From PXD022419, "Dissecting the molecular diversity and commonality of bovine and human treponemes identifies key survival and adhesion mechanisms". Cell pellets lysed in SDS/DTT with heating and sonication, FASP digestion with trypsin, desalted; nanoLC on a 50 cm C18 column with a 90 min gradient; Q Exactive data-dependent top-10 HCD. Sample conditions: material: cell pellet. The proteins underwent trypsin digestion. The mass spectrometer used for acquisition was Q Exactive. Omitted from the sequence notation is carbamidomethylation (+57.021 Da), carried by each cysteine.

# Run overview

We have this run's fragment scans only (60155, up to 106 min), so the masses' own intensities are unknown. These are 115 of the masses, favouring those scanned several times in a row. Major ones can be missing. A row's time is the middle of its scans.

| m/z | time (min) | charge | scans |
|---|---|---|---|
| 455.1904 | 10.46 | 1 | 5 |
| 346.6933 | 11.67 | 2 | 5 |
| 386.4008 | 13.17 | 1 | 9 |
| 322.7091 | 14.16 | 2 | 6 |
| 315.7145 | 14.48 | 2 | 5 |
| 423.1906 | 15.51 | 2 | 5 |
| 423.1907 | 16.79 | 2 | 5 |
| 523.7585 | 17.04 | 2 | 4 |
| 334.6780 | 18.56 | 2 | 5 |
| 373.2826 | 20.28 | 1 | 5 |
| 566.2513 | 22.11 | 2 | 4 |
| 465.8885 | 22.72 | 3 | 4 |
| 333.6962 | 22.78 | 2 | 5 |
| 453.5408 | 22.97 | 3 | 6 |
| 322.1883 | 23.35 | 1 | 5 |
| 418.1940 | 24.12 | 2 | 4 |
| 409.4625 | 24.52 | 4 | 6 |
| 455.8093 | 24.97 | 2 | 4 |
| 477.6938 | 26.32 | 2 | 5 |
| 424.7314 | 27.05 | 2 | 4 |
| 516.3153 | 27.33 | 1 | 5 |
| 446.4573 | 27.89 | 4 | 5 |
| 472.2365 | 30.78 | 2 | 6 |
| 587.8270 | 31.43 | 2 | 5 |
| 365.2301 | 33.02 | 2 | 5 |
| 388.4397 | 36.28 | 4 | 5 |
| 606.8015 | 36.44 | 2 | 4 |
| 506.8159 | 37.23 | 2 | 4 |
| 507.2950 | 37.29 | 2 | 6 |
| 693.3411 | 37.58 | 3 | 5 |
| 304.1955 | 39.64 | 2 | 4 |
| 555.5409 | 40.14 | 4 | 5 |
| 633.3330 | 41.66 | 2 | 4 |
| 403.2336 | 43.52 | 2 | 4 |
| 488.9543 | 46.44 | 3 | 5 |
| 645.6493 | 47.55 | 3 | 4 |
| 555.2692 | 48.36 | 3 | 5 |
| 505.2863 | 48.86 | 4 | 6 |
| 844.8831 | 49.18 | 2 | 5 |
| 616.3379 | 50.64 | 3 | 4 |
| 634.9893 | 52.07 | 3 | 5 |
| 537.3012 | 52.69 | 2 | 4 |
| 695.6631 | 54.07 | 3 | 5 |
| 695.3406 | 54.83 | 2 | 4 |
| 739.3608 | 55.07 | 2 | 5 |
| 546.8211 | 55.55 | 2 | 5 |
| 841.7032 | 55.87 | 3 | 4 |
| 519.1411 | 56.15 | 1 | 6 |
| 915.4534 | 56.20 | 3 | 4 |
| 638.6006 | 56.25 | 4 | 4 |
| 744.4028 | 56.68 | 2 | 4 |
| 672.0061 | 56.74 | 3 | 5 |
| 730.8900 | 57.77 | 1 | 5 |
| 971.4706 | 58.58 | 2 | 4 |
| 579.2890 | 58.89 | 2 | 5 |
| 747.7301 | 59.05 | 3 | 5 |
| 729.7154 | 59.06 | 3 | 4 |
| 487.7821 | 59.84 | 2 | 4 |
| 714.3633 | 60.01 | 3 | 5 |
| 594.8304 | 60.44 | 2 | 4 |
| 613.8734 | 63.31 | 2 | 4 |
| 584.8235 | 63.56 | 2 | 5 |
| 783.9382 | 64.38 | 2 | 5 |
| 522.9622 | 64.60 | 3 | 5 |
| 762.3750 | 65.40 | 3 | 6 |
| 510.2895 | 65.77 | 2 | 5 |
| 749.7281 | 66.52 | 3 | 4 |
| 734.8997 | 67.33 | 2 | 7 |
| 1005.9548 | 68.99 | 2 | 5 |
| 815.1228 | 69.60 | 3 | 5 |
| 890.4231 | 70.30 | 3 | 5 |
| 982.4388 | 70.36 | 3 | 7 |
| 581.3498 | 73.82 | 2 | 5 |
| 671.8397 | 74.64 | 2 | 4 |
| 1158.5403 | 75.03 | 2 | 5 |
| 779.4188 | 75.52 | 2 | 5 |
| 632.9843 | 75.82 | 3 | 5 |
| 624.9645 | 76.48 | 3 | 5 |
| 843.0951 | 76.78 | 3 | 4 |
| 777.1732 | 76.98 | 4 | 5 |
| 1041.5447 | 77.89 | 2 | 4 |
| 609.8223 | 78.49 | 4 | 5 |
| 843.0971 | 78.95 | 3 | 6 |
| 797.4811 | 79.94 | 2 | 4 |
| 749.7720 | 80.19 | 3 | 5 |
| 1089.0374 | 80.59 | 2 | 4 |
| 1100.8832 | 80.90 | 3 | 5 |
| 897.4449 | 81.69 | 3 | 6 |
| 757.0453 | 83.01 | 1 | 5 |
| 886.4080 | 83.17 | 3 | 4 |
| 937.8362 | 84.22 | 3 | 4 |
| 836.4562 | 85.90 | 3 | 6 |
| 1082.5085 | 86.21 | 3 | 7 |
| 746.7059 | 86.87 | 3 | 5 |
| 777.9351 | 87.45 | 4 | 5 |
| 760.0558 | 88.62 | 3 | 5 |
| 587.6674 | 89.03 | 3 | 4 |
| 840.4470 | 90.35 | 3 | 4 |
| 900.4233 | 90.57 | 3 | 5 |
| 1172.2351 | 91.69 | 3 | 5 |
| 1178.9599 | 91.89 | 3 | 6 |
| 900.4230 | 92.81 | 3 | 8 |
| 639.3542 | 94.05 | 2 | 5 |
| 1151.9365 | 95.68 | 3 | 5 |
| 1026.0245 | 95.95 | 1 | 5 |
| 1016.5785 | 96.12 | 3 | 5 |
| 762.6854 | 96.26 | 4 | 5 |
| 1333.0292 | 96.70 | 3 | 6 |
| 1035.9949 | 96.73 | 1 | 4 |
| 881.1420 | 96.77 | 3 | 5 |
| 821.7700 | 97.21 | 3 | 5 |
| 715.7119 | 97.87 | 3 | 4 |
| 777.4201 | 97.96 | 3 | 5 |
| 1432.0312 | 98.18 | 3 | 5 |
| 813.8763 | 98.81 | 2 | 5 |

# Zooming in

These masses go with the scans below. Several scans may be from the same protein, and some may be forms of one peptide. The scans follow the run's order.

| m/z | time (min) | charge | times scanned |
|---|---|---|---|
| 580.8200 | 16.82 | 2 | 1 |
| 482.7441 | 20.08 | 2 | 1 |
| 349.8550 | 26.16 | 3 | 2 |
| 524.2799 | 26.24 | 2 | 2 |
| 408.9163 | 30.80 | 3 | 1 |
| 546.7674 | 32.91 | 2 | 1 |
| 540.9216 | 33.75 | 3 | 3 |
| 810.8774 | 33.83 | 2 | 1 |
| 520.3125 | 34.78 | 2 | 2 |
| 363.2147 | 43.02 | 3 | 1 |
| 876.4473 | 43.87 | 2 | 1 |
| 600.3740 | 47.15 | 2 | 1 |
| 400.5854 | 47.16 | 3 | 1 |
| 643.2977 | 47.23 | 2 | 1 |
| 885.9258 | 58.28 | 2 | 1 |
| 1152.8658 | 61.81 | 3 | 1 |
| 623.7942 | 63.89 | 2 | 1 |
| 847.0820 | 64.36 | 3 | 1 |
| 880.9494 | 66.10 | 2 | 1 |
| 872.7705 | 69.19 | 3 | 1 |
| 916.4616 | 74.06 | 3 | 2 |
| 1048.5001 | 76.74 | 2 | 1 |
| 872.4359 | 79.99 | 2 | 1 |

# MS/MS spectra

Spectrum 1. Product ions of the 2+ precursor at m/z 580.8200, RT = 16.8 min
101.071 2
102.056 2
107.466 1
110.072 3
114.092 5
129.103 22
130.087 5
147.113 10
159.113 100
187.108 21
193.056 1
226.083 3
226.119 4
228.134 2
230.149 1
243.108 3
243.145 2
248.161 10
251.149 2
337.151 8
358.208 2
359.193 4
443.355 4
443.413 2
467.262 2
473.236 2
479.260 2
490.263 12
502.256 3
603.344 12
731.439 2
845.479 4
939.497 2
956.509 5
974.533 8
Shortlist:
1. SVENKLNQTK | almost certain
What each peak is: 101.071 [Q immonium], 102.056 [E immonium], 129.103 [y(1)-18], 130.087 [y(1)-17], 147.113 [y(1)], 159.113 [a(2)], 187.108 [b(2)], 228.134 [int. LN], 230.149 [y(2)-18], 243.108 [int. NQ], 243.145 [int. NK], 248.161 [y(2)], 358.208 [y(3)-18], 359.193 [y(3)-17], 473.236 [y(4)-17], 479.260 [y(8)-17^2], 490.263 [y(4)], 603.344 [y(5)], 731.439 [y(6)], 845.479 [y(7)], 956.509 [y(8)-18], 974.533 [y(8)]

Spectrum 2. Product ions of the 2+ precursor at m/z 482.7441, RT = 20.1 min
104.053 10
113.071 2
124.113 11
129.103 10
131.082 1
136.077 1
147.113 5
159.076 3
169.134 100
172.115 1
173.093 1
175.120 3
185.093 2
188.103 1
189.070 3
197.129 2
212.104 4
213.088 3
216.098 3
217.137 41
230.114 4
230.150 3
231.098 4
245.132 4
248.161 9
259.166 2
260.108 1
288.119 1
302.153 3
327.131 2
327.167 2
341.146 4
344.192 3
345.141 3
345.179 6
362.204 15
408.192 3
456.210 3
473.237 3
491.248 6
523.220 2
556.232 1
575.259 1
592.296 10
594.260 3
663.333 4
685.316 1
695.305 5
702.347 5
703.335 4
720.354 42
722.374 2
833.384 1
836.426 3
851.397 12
Shortlist:
1. LMGATENTK | almost certain
What each peak is: 104.053 [M immonium], 129.103 [y(1)-18], 147.113 [y(1)], 173.093 [int. AT], 188.103 [int. NT-28], 189.070 [int. MG], 212.104 [int. GAT-18], 213.088 [int. TE-18], 216.098 [int. NT], 217.137 [a(2)], 230.114 [int. GAT], 230.150 [y(2)-18], 231.098 [int. TE], 245.132 [b(2)], 248.161 [y(2)], 260.108 [int. MGA], 302.153 [b(3)], 327.131 [int. TEN-18], 344.192 [y(3)-18], 345.141 [int. TEN], 345.179 [y(3)-17], 362.204 [y(3)], 473.237 [y(4)-18], 491.248 [y(4)], 592.296 [y(5)], 663.333 [y(6)], 702.347 [y(7)-18], 720.354 [y(7)], 833.384 [y(8)-18], 851.397 [y(8)]
Probable second peptide in the scan: TGLTADCTK, charge 2, m/z 483.73; its peaks: 159.076 [b(2)], 408.192 [y(3)], 523.220 [y(4)], 594.260 [y(5)], 695.305 [y(6)]

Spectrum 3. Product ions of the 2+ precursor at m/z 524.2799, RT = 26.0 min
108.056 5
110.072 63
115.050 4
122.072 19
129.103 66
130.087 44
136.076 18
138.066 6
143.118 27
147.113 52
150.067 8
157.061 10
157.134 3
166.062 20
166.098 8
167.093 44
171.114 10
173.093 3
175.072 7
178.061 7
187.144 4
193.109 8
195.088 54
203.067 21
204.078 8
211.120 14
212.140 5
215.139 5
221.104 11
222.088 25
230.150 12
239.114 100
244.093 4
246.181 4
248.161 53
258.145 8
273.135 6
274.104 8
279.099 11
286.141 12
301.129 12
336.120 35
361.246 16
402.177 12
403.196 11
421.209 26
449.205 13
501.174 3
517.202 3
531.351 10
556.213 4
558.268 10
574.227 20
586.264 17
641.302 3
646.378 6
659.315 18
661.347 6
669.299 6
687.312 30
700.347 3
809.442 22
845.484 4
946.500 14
Shortlist:
1. THYDGIITK | almost certain
What each peak is: 110.072 [H immonium], 129.103 [y(1)-18], 130.087 [y(1)-17], 136.076 [Y immonium], 143.118 [int. GI-28], 147.113 [y(1)], 171.114 [int. GI], 187.144 [int. IT-28], 211.120 [a(2)], 215.139 [int. IT], 221.104 [b(2)-18], 230.150 [y(2)-18], 239.114 [b(2)], 248.161 [y(2)], 273.135 [int. HY-28], 279.099 [int. YD], 286.141 [int. DGI], 301.129 [int. HY], 336.120 [int. YDG], 361.246 [y(3)], 402.177 [b(3)], 449.205 [int. YDGI], 517.202 [b(4)], 531.351 [y(5)], 556.213 [b(5)-18], 574.227 [b(5)], 646.378 [y(6)], 659.315 [a(6)], 669.299 [b(6)-18], 687.312 [b(6)], 809.442 [y(7)], 946.500 [y(8)]

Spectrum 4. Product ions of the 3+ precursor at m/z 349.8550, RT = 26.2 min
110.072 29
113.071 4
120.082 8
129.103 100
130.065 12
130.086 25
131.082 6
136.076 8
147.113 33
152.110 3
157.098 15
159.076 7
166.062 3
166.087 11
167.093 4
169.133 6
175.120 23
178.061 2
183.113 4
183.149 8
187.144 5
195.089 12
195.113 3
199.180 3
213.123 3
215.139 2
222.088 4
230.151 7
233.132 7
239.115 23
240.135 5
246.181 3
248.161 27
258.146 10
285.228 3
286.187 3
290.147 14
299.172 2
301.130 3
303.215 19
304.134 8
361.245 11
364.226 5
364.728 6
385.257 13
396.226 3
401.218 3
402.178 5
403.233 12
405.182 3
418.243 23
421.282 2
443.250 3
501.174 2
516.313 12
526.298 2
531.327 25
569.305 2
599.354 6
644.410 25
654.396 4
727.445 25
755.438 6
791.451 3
Same neutral mass as scan 3, in a different charge state and at about the same time. Shared peaks include that scan's b(2), b(3), y(1), y(2) and y(3).
Shortlist:
1. THYDGIITK | almost certain
What each peak is: 110.072 [H immonium], 129.103 [y(1)-18], 130.086 [y(1)-17], 136.076 [Y immonium], 147.113 [y(1)], 230.151 [y(2)-18], 239.115 [b(2)], 248.161 [y(2)], 361.245 [y(3)], 402.178 [b(3)]
Probable second peptide in the scan: TGVM[+15.9949]LIDRK, charge 3, m/z 350.20; its peaks: 159.076 [b(2)], 258.146 [b(3)], 303.215 [y(2)], 405.182 [b(4)], 418.243 [y(3)], 531.327 [y(4)], 644.410 [y(5)], 791.451 [y(6)]

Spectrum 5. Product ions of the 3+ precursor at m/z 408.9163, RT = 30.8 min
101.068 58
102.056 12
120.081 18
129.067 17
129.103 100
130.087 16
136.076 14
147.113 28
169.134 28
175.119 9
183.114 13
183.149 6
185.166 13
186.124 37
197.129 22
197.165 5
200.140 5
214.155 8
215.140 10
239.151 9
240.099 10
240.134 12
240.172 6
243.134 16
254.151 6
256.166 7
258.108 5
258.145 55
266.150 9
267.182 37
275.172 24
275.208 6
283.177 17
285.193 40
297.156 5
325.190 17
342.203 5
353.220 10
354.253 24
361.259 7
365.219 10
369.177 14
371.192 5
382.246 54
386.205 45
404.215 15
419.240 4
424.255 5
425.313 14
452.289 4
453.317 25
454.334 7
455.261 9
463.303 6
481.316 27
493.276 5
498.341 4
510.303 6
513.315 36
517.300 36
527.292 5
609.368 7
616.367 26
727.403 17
Shortlist:
1. GKVPVQVLEQK | almost certain
What each peak is: 102.056 [E immonium], 129.103 [y(1)-18], 130.087 [y(1)-17], 147.113 [y(1)], 169.134 [int. VP-28], 183.114 [b(4)-17^2], 186.124 [b(2)], 197.129 [int. VP], 215.140 [int. LE-28], 240.099 [int. EQ-18], 243.134 [int. LE], 258.108 [int. EQ], 258.145 [y(2)-17], 267.182 [b(3)-18], 275.172 [y(2)], 285.193 [b(3)], 325.190 [int. PVQ], 342.203 [int. VLE], 354.253 [a(4)], 365.219 [b(4)-17], 371.192 [int. LEQ], 382.246 [b(4)], 386.205 [y(3)-18], 404.215 [y(3)], 424.255 [int. VPVQ], 453.317 [a(5)], 463.303 [b(5)-18], 481.316 [b(5)], 517.300 [y(4)], 609.368 [b(6)], 616.367 [y(5)], 727.403 [y(6)-17]

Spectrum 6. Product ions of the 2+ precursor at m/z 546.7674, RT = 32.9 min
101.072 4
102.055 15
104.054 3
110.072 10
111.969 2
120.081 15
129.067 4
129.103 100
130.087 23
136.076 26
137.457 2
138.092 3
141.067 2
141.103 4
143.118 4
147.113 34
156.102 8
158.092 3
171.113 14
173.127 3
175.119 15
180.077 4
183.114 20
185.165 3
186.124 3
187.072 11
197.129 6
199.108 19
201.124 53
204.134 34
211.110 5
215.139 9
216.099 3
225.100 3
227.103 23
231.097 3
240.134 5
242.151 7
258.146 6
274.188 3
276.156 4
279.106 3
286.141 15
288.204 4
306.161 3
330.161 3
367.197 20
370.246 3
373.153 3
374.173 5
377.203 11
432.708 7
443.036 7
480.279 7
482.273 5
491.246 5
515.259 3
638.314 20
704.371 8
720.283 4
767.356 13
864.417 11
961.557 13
Shortlist:
1. EVPEFNTEK | almost certain
What each peak is: 102.055 [a(1)], 120.081 [F immonium], 129.103 [y(1)-18], 130.087 [y(1)-17], 147.113 [y(1)], 201.124 [a(2)], 211.110 [b(2)-18], 258.146 [y(2)-18], 276.156 [y(2)], 374.173 [int. PEF], 377.203 [y(3)], 432.708 [y(7)^2], 491.246 [y(4)], 638.314 [y(5)], 767.356 [y(6)], 864.417 [y(7)]

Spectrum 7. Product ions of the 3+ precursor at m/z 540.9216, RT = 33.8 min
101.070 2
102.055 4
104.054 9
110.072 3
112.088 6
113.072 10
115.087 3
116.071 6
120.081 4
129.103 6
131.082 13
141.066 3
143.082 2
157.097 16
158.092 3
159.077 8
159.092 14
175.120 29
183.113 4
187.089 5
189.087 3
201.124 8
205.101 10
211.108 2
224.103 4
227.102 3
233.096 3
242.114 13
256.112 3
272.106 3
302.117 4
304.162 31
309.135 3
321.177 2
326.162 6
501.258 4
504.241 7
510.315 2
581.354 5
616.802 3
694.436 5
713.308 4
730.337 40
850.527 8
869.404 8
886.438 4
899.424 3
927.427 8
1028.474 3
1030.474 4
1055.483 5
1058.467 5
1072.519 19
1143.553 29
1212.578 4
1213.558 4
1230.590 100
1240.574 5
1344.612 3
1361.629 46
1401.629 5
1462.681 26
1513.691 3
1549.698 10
Shortlist:
1. ASTMSAWRPEAEER | almost certain
What each peak is: 102.055 [E immonium], 104.054 [M immonium], 112.088 [R-17 immonium], 131.082 [a(2)], 141.066 [b(2)-18], 158.092 [y(1)-17], 159.077 [b(2)], 159.092 [W immonium], 175.120 [y(1)], 189.087 [int. ST], 205.101 [int. TM-28], 227.102 [int. PE], 233.096 [int. TM], 242.114 [b(3)-18], 304.162 [y(2)], 501.258 [int. SAWR], 504.241 [y(4)], 713.308 [y(6)-17], 730.337 [y(6)], 886.438 [y(7)], 1055.483 [y(8)-17], 1072.519 [y(8)], 1143.553 [y(9)], 1212.578 [y(10)-18], 1213.558 [y(10)-17], 1230.590 [y(10)], 1344.612 [y(11)-17], 1361.629 [y(11)], 1462.681 [y(12)], 1549.698 [y(13)]
Probable second peptide in the scan: EVGVIAHVVR, charge 2, m/z 539.82; its peaks: 510.315 [y(4)], 581.354 [y(5)], 694.436 [y(6)], 850.527 [y(8)]

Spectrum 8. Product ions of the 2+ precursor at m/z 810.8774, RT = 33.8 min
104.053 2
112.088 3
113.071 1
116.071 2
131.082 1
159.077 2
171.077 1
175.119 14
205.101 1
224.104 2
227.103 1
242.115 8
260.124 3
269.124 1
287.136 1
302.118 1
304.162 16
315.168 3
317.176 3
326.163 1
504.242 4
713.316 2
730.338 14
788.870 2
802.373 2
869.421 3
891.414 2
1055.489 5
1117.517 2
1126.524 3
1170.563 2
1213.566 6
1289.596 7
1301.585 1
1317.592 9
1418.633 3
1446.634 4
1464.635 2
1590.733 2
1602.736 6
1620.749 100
The same neutral mass as scan 7, at another charge and at about the same time. Shared peaks include scan 7's b(2), y(1), y(2), y(4) and y(6).
Shortlist:
1. ASTMSAWRPEAEER | highly likely
What each peak is: 104.053 [M immonium], 112.088 [R-17 immonium], 131.082 [a(2)], 159.077 [b(2)], 175.119 [y(1)], 227.103 [int. PE], 242.115 [b(3)-18], 260.124 [b(3)], 287.136 [y(2)-17], 304.162 [y(2)], 504.242 [y(4)], 713.316 [y(6)-17], 730.338 [y(6)], 869.421 [y(7)-17], 891.414 [b(8)], 1055.489 [y(8)-17], 1117.517 [b(10)], 1126.524 [y(9)-17], 1213.566 [y(10)-17], 1289.596 [a(12)], 1317.592 [b(12)], 1418.633 [a(13)], 1446.634 [b(13)], 1620.749 [precursor]

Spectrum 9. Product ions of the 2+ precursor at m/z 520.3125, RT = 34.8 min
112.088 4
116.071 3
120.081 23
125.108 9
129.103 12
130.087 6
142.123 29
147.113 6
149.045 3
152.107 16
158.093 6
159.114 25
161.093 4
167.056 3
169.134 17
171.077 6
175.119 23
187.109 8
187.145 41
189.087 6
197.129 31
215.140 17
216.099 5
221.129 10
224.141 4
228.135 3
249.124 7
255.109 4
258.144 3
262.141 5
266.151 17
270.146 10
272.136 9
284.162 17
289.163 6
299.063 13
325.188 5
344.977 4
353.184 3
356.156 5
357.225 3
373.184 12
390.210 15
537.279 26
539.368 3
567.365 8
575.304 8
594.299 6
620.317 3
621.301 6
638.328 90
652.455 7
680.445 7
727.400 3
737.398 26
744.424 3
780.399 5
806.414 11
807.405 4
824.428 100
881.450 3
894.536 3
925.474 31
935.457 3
Shortlist:
1. VPVQVLEQK | highly likely
What each peak is: 129.103 [y(1)-18], 130.087 [y(1)-17], 147.113 [y(1)], 169.134 [a(2)], 197.129 [b(2)], 258.144 [y(2)-17], 727.400 [y(6)-17], 744.424 [y(6)]
Probable second peptide in the scan: SRIPIIVDK, charge 2, m/z 520.83; its peaks: 262.141 [y(2)], 357.225 [b(3)], 567.365 [b(5)], 680.445 [b(6)], 894.536 [b(8)]

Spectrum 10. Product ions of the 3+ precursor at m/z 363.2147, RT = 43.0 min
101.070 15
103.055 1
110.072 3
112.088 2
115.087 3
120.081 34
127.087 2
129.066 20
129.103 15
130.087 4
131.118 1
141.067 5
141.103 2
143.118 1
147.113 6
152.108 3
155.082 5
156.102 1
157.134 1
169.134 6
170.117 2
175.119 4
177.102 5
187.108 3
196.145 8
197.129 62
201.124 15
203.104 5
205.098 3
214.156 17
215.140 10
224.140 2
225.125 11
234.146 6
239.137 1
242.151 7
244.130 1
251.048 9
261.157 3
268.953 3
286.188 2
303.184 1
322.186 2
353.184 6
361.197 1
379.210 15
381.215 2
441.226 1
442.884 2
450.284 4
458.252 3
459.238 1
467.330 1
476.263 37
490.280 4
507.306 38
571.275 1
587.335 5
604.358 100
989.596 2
Shortlist:
1. ELQIPGFRK | almost certain
What each peak is: 101.070 [Q immonium], 112.088 [R-17 immonium], 120.081 [F immonium], 127.087 [int. PG-28], 129.103 [y(1)-18], 130.087 [y(1)-17], 147.113 [y(1)], 155.082 [int. PG], 177.102 [int. GF-28], 205.098 [int. GF], 214.156 [int. LQ-28], 215.140 [a(2)], 225.125 [b(2)-18], 242.151 [int. LQ], 286.188 [y(2)-17], 353.184 [b(3)-18], 361.197 [int. GFR], 450.284 [y(3)], 458.252 [int. PGFR], 490.280 [y(4)-17], 507.306 [y(4)], 587.335 [y(5)-17], 604.358 [y(5)]

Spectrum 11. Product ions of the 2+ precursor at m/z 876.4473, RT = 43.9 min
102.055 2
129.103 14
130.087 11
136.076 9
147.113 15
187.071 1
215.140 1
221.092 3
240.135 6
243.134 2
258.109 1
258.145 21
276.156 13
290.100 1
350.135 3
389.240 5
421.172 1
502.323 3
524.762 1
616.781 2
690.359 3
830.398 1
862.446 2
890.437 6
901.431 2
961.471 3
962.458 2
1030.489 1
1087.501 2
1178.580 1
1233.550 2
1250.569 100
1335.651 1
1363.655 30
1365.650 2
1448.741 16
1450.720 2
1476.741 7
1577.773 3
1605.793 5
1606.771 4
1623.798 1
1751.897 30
Shortlist:
1. YGEALRAEASSDLIEK | almost certain
What each peak is: 102.055 [E immonium], 129.103 [y(1)-18], 130.087 [y(1)-17], 136.076 [Y immonium], 147.113 [y(1)], 187.071 [int. GE], 215.140 [int. IE-28], 221.092 [b(2)], 243.134 [int. IE], 258.109 [int. GEA], 258.145 [y(2)-18], 276.156 [y(2)], 290.100 [int. SSD], 350.135 [b(3)], 389.240 [y(3)], 421.172 [b(4)], 502.323 [y(4)], 524.762 [b(10)^2], 616.781 [b(12)-18^2], 690.359 [b(6)], 862.446 [y(8)], 890.437 [b(8)], 961.471 [b(9)], 1030.489 [b(10)-18], 1233.550 [b(12)-17], 1250.569 [b(12)], 1335.651 [a(13)], 1363.655 [b(13)], 1448.741 [a(14)], 1476.741 [b(14)], 1605.793 [b(15)]

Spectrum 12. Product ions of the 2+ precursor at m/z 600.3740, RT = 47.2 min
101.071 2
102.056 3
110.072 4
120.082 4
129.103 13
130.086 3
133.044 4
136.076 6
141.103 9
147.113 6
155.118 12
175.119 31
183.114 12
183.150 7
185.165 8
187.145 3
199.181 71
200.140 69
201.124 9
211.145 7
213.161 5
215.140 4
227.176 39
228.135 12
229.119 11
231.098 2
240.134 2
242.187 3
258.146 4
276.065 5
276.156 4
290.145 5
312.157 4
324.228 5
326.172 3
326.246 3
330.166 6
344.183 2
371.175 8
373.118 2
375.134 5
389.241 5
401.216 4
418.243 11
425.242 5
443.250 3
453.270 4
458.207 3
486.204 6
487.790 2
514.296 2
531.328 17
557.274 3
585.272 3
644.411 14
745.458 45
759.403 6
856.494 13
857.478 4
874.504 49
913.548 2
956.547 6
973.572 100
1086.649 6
Shortlist:
1. IIVETLLKDR | almost certain
What each peak is: 102.056 [E immonium], 175.119 [y(1)], 185.165 [int. IV-28], 187.145 [int. TL-28], 199.181 [a(2)], 201.124 [int. VE-28], 213.161 [int. IV], 215.140 [int. TL], 227.176 [b(2)], 229.119 [int. VE], 231.098 [int. ET], 242.187 [int. LK], 290.145 [y(2)], 312.157 [int. VET-18], 326.172 [int. ETL-18], 326.246 [b(3)], 330.166 [int. VET], 344.183 [int. ETL], 401.216 [y(3)-17], 418.243 [y(3)], 443.250 [int. IVET], 514.296 [y(4)-17], 531.328 [y(4)], 644.411 [y(5)], 745.458 [y(6)], 856.494 [y(7)-18], 857.478 [y(7)-17], 874.504 [y(7)], 956.547 [y(8)-17], 973.572 [y(8)], 1086.649 [y(9)]

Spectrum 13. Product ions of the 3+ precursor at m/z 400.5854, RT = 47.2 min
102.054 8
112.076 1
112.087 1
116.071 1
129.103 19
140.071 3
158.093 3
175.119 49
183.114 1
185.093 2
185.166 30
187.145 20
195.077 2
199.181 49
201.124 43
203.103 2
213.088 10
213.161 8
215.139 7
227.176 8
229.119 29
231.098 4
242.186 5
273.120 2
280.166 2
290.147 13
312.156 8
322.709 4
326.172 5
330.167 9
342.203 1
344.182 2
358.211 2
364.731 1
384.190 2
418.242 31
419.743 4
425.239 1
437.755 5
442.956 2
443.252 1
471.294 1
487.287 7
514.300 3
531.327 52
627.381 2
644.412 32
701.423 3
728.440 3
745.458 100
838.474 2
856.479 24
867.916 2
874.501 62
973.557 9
The same neutral mass as scan 12, in a different charge state and at about the same time. Recurring here: that scan's b(2), y(1), y(2), y(3), y(4), y(5), y(6) and y(7).
Shortlist:
1. IIVETLLKDR | almost certain
What each peak is: 102.054 [E immonium], 112.087 [R-17 immonium], 158.093 [y(1)-17], 175.119 [y(1)], 185.166 [int. IV-28], 187.145 [int. TL-28], 199.181 [a(2)], 201.124 [int. VE-28], 203.103 [int. ET-28], 213.088 [int. ET-18], 213.161 [int. IV], 215.139 [int. TL], 227.176 [b(2)], 229.119 [int. VE], 231.098 [int. ET], 242.186 [int. LK], 273.120 [y(2)-17], 290.147 [y(2)], 312.156 [int. VET-18], 322.709 [y(5)^2], 326.172 [int. ETL-18], 330.167 [int. VET], 342.203 [int. IVE], 344.182 [int. ETL], 418.242 [y(3)], 437.755 [y(7)^2], 443.252 [int. IVET], 487.287 [y(8)^2], 514.300 [y(4)-17], 531.327 [y(4)], 627.381 [y(5)-17], 644.412 [y(5)], 745.458 [y(6)], 874.501 [y(7)]

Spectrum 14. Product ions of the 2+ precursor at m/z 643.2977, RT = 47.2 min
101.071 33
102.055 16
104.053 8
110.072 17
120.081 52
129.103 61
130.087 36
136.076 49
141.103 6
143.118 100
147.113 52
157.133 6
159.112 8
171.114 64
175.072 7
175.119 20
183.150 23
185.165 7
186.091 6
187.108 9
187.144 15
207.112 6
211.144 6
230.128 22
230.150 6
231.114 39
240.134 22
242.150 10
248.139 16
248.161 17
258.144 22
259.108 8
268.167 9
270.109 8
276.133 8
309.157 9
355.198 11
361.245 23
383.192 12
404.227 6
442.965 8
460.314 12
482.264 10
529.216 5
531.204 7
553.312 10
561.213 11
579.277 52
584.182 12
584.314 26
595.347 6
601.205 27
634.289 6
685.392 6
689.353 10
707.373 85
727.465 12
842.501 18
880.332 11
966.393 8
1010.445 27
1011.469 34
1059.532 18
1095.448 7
Shortlist:
1. QFGMDPAQLEK plus a sodium ion in place of a proton (+21.982 Da), site not determined | highly likely
What each peak is: 101.071 [a(1)], 102.055 [E immonium], 104.053 [M immonium], 120.081 [F immonium], 129.103 [y(1)-18], 130.087 [y(1)-17], 147.113 [y(1)], 248.139 [a(2)], 258.144 [y(2)-18], 259.108 [b(2)-17], 276.133 [b(2)], 579.277 [y(10)^2], 584.182 [b(5)-17], 601.205 [b(5)], 634.289 [precursor-18^2], 685.392 [y(6)], 880.332 [b(8)-17], 1010.445 [b(9)]

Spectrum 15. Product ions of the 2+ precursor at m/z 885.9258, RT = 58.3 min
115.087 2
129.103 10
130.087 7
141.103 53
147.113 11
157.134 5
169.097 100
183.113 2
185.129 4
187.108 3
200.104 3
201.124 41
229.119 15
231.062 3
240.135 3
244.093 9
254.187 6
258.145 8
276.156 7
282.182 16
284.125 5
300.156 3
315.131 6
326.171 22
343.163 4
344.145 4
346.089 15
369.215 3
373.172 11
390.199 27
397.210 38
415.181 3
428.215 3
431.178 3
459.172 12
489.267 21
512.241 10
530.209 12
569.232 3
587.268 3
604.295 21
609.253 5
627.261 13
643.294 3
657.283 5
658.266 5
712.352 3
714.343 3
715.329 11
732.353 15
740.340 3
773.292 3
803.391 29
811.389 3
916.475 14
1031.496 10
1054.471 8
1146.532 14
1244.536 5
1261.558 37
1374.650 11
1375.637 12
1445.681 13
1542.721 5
Shortlist:
1. DLPAIDDDLAQDVNEK | almost certain
What each peak is: 129.103 [y(1)-18], 130.087 [y(1)-17], 141.103 [int. PA-28], 147.113 [y(1)], 157.134 [int. AI-28], 169.097 [int. PA], 185.129 [int. AI], 200.104 [int. AQ], 201.124 [a(2)], 229.119 [b(2)], 231.062 [int. DD], 244.093 [int. QD], 258.145 [y(2)-18], 276.156 [y(2)], 282.182 [int. LPA], 300.156 [int. AID], 315.131 [int. AQD], 326.171 [b(3)], 343.163 [int. QDV], 344.145 [int. IDD], 346.089 [int. DDD], 369.215 [a(4)], 373.172 [y(3)-17], 390.199 [y(3)], 397.210 [b(4)], 415.181 [int. AIDD], 428.215 [int. DLAQ], 459.172 [int. IDDD], 489.267 [y(4)], 587.268 [y(5)-17], 604.295 [y(5)], 627.261 [int. PAIDDD], 714.343 [y(6)-18], 715.329 [y(6)-17], 732.353 [y(6)], 803.391 [y(7)], 916.475 [y(8)], 1031.496 [y(9)], 1146.532 [y(10)], 1244.536 [y(11)-17], 1261.558 [y(11)], 1374.650 [y(12)], 1445.681 [y(13)], 1542.721 [y(14)]

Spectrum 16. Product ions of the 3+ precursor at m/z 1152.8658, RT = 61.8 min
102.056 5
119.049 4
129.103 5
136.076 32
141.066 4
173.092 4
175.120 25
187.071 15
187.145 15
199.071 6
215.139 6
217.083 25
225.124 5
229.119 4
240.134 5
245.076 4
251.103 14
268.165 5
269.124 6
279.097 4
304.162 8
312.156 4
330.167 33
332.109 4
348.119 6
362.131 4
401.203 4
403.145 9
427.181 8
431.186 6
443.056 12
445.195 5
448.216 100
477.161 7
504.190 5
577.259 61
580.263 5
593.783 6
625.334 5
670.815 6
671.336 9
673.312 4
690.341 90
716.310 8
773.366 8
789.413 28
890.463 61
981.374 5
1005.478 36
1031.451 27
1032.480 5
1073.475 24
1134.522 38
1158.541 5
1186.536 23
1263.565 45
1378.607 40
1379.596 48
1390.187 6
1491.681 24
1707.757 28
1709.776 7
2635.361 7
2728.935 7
Shortlist:
1. ADTDLAEKDNIATIDYSELDEEDTVIEGSER | almost certain
What each peak is: 102.056 [E immonium], 136.076 [Y immonium], 173.092 [int. AT], 175.120 [y(1)], 187.071 [b(2)], 187.145 [int. TI-28], 199.071 [int. DT-18], 215.139 [int. TI], 217.083 [int. DT], 229.119 [int. DL], 245.076 [int. DE], 251.103 [int. YS], 279.097 [int. DY], 304.162 [y(2)], 312.156 [int. TDL-18], 330.167 [int. TDL], 332.109 [int. DTD], 401.203 [int. TDLA], 403.145 [b(4)], 431.186 [y(4)-17], 445.195 [int. DTDL], 448.216 [y(4)], 577.259 [y(5)], 593.783 [b(11)^2], 670.815 [b(13)-18^2], 673.312 [y(6)-17], 690.341 [y(6)], 716.310 [b(7)], 789.413 [y(7)], 890.463 [y(8)], 1005.478 [y(9)], 1073.475 [b(10)], 1134.522 [y(10)], 1263.565 [y(11)], 1378.607 [y(12)], 1491.681 [y(13)], 1707.757 [y(15)]

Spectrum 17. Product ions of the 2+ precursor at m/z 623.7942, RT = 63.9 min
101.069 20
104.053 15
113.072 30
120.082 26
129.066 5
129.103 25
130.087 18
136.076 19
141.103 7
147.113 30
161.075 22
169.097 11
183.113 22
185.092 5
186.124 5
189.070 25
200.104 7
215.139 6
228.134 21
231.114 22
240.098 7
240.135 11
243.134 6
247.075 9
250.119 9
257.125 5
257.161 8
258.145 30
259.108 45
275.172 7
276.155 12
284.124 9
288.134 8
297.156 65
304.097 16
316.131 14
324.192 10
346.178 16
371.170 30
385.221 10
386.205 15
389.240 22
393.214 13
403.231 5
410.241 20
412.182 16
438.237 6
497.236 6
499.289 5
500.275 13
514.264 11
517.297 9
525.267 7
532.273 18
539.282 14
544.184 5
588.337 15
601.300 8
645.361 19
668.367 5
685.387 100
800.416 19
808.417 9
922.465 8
Shortlist:
1. [-17.0265]-QFGMDPAQLEK | almost certain
What each peak is: 104.053 [M immonium], 120.082 [F immonium], 129.103 [y(1)-18], 130.087 [y(1)-17], 147.113 [y(1)], 231.114 [a(2)], 258.145 [y(2)-18], 259.108 [b(2)], 276.155 [y(2)], 284.124 [int. DPA], 288.134 [a(3)], 297.156 [int. PAQ], 304.097 [int. GMD], 316.131 [b(3)], 389.240 [y(3)], 410.241 [int. PAQL], 412.182 [int. DPAQ], 499.289 [y(4)-18], 500.275 [y(4)-17], 517.297 [y(4)], 539.282 [int. PAQLE], 544.184 [b(5)-18], 588.337 [y(5)], 668.367 [y(6)-17], 685.387 [y(6)], 800.416 [y(7)]

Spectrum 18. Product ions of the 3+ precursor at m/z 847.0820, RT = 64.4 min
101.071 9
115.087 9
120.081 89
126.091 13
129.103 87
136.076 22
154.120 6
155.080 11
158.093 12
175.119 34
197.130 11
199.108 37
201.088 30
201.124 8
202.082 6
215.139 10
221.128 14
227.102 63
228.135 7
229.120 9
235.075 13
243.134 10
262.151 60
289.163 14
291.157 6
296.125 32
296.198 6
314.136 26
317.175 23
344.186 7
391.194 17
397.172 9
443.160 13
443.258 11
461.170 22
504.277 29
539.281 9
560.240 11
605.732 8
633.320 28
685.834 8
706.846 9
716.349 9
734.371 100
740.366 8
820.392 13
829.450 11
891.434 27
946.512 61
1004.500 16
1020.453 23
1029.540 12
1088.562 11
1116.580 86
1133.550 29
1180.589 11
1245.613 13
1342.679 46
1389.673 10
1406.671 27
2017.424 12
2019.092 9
Shortlist:
1. EAVKENSFDLPESM[+15.9949]VLTELESR | almost certain
What each peak is: 120.081 [F immonium], 158.093 [y(1)-17], 175.119 [y(1)], 197.130 [int. LT-18], 199.108 [int. PE-28], 201.088 [b(2)], 201.124 [int. DL-28], 202.082 [int. NS], 215.139 [int. LT], 227.102 [int. PE], 229.120 [int. DL], 235.075 [int. SM[+15.9949]], 243.134 [int. EL], 262.151 [y(2)], 296.125 [int. PES-18], 314.136 [int. PES], 391.194 [y(3)], 461.170 [int. PESM[+15.9949]], 504.277 [y(4)], 539.281 [b(5)-18], 560.240 [int. PESM[+15.9949]V], 633.320 [y(5)], 716.349 [y(6)-18], 734.371 [y(6)], 829.450 [y(7)-18], 891.434 [y(15)^2], 946.512 [y(8)], 1020.453 [b(9)], 1133.550 [b(10)], 1180.589 [y(10)], 1342.679 [y(12)-64], 1406.671 [y(12)]

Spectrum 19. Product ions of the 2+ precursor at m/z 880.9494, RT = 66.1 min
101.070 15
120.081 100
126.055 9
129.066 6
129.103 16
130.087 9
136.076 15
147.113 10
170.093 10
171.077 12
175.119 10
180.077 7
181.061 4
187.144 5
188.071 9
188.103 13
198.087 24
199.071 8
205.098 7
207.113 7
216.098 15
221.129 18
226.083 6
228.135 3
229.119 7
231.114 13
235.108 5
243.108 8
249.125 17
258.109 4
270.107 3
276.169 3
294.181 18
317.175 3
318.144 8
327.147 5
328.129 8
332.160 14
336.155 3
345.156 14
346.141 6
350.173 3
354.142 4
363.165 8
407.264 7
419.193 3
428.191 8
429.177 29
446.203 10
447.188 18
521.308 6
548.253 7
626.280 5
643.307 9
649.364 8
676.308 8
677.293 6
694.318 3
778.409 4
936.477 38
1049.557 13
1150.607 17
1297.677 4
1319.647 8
Shortlist:
1. QSFTFTIGTEQNLFK | almost certain
What each peak is: 101.070 [a(1)], 120.081 [F immonium], 129.103 [y(1)-18], 130.087 [y(1)-17], 147.113 [y(1)], 188.103 [a(2)], 198.087 [b(2)-18], 199.071 [b(2)-17], 207.113 [int. SF-28], 216.098 [b(2)], 221.129 [int. FT-28], 228.135 [int. NL], 231.114 [int. FT-18], 235.108 [int. SF], 243.108 [int. QN], 249.125 [int. FT], 258.109 [int. EQ], 276.169 [y(2)-18], 294.181 [y(2)], 318.144 [int. SFT-18], 332.160 [int. TFT-18], 336.155 [int. SFT], 345.156 [b(3)-18], 346.141 [b(3)-17], 350.173 [int. TFT], 363.165 [b(3)], 407.264 [y(3)], 446.203 [b(4)-18], 447.188 [b(4)-17], 521.308 [y(4)], 649.364 [y(5)], 694.318 [b(6)-18], 778.409 [y(6)], 936.477 [y(8)], 1049.557 [y(9)], 1150.607 [y(10)], 1297.677 [y(11)]

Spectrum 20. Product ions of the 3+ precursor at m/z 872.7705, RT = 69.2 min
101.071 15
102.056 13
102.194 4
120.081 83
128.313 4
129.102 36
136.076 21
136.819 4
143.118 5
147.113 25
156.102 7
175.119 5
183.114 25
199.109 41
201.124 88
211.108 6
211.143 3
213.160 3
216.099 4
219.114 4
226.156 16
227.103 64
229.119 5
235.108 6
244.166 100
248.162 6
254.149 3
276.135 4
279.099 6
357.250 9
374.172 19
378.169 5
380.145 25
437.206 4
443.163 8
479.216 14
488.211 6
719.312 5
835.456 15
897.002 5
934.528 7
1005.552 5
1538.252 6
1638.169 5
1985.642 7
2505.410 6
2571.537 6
Shortlist:
1. EVPEFNTEKDFQFAVTYDVLPK | highly likely
What each peak is: 101.071 [Q immonium], 102.056 [a(1)], 120.081 [F immonium], 129.102 [y(1)-18], 136.076 [Y immonium], 147.113 [y(1)], 199.109 [int. PE-28], 201.124 [a(2)], 211.108 [b(2)-18], 211.143 [int. LP], 213.160 [int. VL], 216.099 [int. NT], 219.114 [int. FA], 226.156 [y(2)-18], 227.103 [int. PE], 229.119 [b(2)], 244.166 [y(2)], 276.135 [int. FQ], 279.099 [int. YD], 357.250 [y(3)], 374.172 [int. PEF], 378.169 [int. YDV], 380.145 [int. TYD], 437.206 [b(4)-18], 479.216 [int. VTYD], 488.211 [int. PEFN], 835.456 [y(7)], 934.528 [y(8)]

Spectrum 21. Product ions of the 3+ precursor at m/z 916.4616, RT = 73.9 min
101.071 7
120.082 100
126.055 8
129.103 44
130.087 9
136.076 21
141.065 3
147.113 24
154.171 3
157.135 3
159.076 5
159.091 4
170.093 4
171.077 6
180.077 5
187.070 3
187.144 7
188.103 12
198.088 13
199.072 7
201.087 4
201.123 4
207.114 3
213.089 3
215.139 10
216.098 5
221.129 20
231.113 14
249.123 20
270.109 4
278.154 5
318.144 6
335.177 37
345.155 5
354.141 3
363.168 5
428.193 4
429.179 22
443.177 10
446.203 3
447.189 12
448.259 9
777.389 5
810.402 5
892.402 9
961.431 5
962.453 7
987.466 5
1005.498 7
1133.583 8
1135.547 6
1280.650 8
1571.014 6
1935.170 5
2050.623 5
Relative to scan 19, this peptide measures about 986.48 Da heavier. The peaks in common include that scan's b(2), b(3) and y(1). Shifted by that mass: that scan's y(2) to 1280.650 (y(11) here).
Shortlist:
1. QSFTFTIGTEQNLFKLDDDVIGMK | highly likely
What each peak is: 101.071 [a(1)], 120.082 [F immonium], 129.103 [y(1)-18], 130.087 [y(1)-17], 141.065 [int. GT-18], 147.113 [y(1)], 159.076 [int. GT], 187.144 [int. TI-28], 188.103 [a(2)], 198.088 [b(2)-18], 199.072 [b(2)-17], 215.139 [int. TI], 216.098 [b(2)], 221.129 [int. FT-28], 231.113 [int. FT-18], 249.123 [int. FT], 278.154 [y(2)], 318.144 [y(3)-17], 335.177 [y(3)], 345.155 [b(3)-18], 363.168 [b(3)], 446.203 [b(4)-18], 447.189 [b(4)-17], 448.259 [y(4)], 777.389 [y(7)], 892.402 [y(8)], 987.466 [y(9)-18], 1005.498 [y(9)], 1133.583 [y(10)], 1280.650 [y(11)]

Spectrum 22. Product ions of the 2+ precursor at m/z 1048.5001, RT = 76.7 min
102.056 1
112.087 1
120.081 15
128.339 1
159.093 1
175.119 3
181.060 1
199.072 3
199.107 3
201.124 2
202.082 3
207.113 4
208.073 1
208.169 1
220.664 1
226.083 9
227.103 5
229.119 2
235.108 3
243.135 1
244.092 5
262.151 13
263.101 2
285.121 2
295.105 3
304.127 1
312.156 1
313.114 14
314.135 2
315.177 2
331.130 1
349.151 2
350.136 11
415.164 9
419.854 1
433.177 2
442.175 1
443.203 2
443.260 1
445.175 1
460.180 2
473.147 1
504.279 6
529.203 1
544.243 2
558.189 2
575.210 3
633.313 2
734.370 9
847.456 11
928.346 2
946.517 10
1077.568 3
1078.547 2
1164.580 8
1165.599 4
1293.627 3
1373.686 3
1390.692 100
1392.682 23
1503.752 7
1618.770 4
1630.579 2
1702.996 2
Compared with scan 18, this peptide measures about 443.24 Da lighter. Shared peaks include scan 18's y(1), y(2), y(4), y(5), y(6) and y(8).
Shortlist:
1. ENSFDLPESMVLTELESR | almost certain
What each peak is: 102.056 [a(1)], 112.087 [R-17 immonium], 120.081 [F immonium], 175.119 [y(1)], 199.107 [int. PE-28], 201.124 [int. DL-28], 202.082 [int. NS], 207.113 [int. SF-28], 226.083 [b(2)-18], 227.103 [int. PE], 229.119 [int. DL], 235.108 [int. SF], 243.135 [int. EL], 244.092 [b(2)], 262.151 [y(2)], 263.101 [int. FD], 313.114 [b(3)-18], 314.135 [int. PES], 331.130 [b(3)], 349.151 [int. NSF], 350.136 [int. SFD], 445.175 [int. PESM], 460.180 [b(4)-18], 504.279 [y(4)], 544.243 [int. PESMV], 575.210 [b(5)-18], 633.313 [y(5)], 734.370 [y(6)], 847.456 [y(7)], 946.517 [y(8)], 1077.568 [y(9)], 1164.580 [y(10)], 1293.627 [y(11)], 1373.686 [y(12)-17], 1390.692 [y(12)], 1503.752 [y(13)], 1618.770 [y(14)]

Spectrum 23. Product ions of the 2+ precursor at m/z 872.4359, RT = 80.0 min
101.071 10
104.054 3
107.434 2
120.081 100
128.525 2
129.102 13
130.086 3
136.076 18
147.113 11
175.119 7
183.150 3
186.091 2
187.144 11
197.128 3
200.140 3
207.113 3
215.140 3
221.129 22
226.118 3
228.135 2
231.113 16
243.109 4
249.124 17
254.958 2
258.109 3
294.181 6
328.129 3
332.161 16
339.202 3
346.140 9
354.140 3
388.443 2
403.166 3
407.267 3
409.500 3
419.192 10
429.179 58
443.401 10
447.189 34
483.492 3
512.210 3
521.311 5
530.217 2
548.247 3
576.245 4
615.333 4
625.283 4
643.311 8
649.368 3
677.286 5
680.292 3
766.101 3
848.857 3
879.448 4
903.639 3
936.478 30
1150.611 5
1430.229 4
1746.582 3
Relative to scan 19, the neutral mass is about 17.03 Da lighter. The peaks in common include that scan's y(1), y(2), y(3), y(4), y(5), y(8) and y(10). Shifted by that mass: that scan's b(3) to 346.140.
Shortlist:
1. [-17.0265]-QSFTFTIGTEQNLFK | almost certain
What each peak is: 101.071 [Q immonium], 120.081 [F immonium], 129.102 [y(1)-18], 130.086 [y(1)-17], 147.113 [y(1)], 187.144 [int. TI-28], 197.128 [int. TI-18], 200.140 [int. NL-28], 215.140 [int. TI], 221.129 [int. FT-28], 228.135 [int. NL], 231.113 [int. FT-18], 243.109 [int. QN], 249.124 [int. FT], 258.109 [int. EQ], 294.181 [y(2)], 328.129 [b(3)-18], 346.140 [b(3)], 407.267 [y(3)], 419.192 [a(4)], 429.179 [b(4)-18], 447.189 [b(4)], 521.311 [y(4)], 576.245 [b(5)-18], 649.368 [y(5)], 677.286 [b(6)-18], 879.448 [y(7)], 936.478 [y(8)], 1150.611 [y(10)]

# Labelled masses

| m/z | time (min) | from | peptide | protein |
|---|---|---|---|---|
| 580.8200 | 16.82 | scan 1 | SVENKLNQTK | tig |
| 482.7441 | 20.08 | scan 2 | LMGATENTK | tig |
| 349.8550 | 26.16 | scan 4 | THYDGIITK | tig |
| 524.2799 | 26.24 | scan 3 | THYDGIITK | tig |
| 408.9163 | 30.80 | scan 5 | GKVPVQVLEQK | tig |
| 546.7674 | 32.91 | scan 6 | EVPEFNTEK | tig |
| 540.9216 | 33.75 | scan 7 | ASTMSAWRPEAEER | tig |
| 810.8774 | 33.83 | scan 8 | ASTMSAWRPEAEER | tig |
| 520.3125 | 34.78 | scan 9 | VPVQVLEQK | tig |
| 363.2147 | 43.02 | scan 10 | ELQIPGFRK | tig |
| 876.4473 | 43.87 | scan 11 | YGEALRAEASSDLIEK | tig |
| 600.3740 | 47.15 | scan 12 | IIVETLLKDR | tig |
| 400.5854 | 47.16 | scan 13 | IIVETLLKDR | tig |
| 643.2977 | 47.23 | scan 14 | QFGMDPAQLEK + a sodium ion in place of a proton (+21.982 Da) (site open) | tig |
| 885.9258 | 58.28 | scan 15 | DLPAIDDDLAQDVNEK | tig |
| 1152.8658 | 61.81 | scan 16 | ADTDLAEKDNIATIDYSELDEEDTVIEGSER | tig |
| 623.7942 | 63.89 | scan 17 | [-17.0265]-QFGMDPAQLEK | tig |
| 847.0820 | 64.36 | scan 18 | EAVKENSFDLPESM[+15.9949]VLTELESR | tig |
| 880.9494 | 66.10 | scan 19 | QSFTFTIGTEQNLFK | tig |
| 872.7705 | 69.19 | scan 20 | EVPEFNTEKDFQFAVTYDVLPK | tig |
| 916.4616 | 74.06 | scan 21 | QSFTFTIGTEQNLFKLDDDVIGMK | tig |
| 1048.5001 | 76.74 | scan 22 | ENSFDLPESMVLTELESR | tig |
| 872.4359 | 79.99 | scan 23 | [-17.0265]-QSFTFTIGTEQNLFK | tig |

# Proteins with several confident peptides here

- Scans 1, 2, 3, 4, 5, 6, 7, 8, 9, 10, 11, 12, 13, 14, 15, 16, 17, 18, 19, 20, 21, 22 and 23: 18 peptides of Trigger factor (tig, A0AAE6M8H5, Treponema phagedenis). These scans cover residues 34-42, 46-81, 106-127, 168-222, 260-275, 293-302, 309-330, 337-370 and 375-384 of its 463 residues.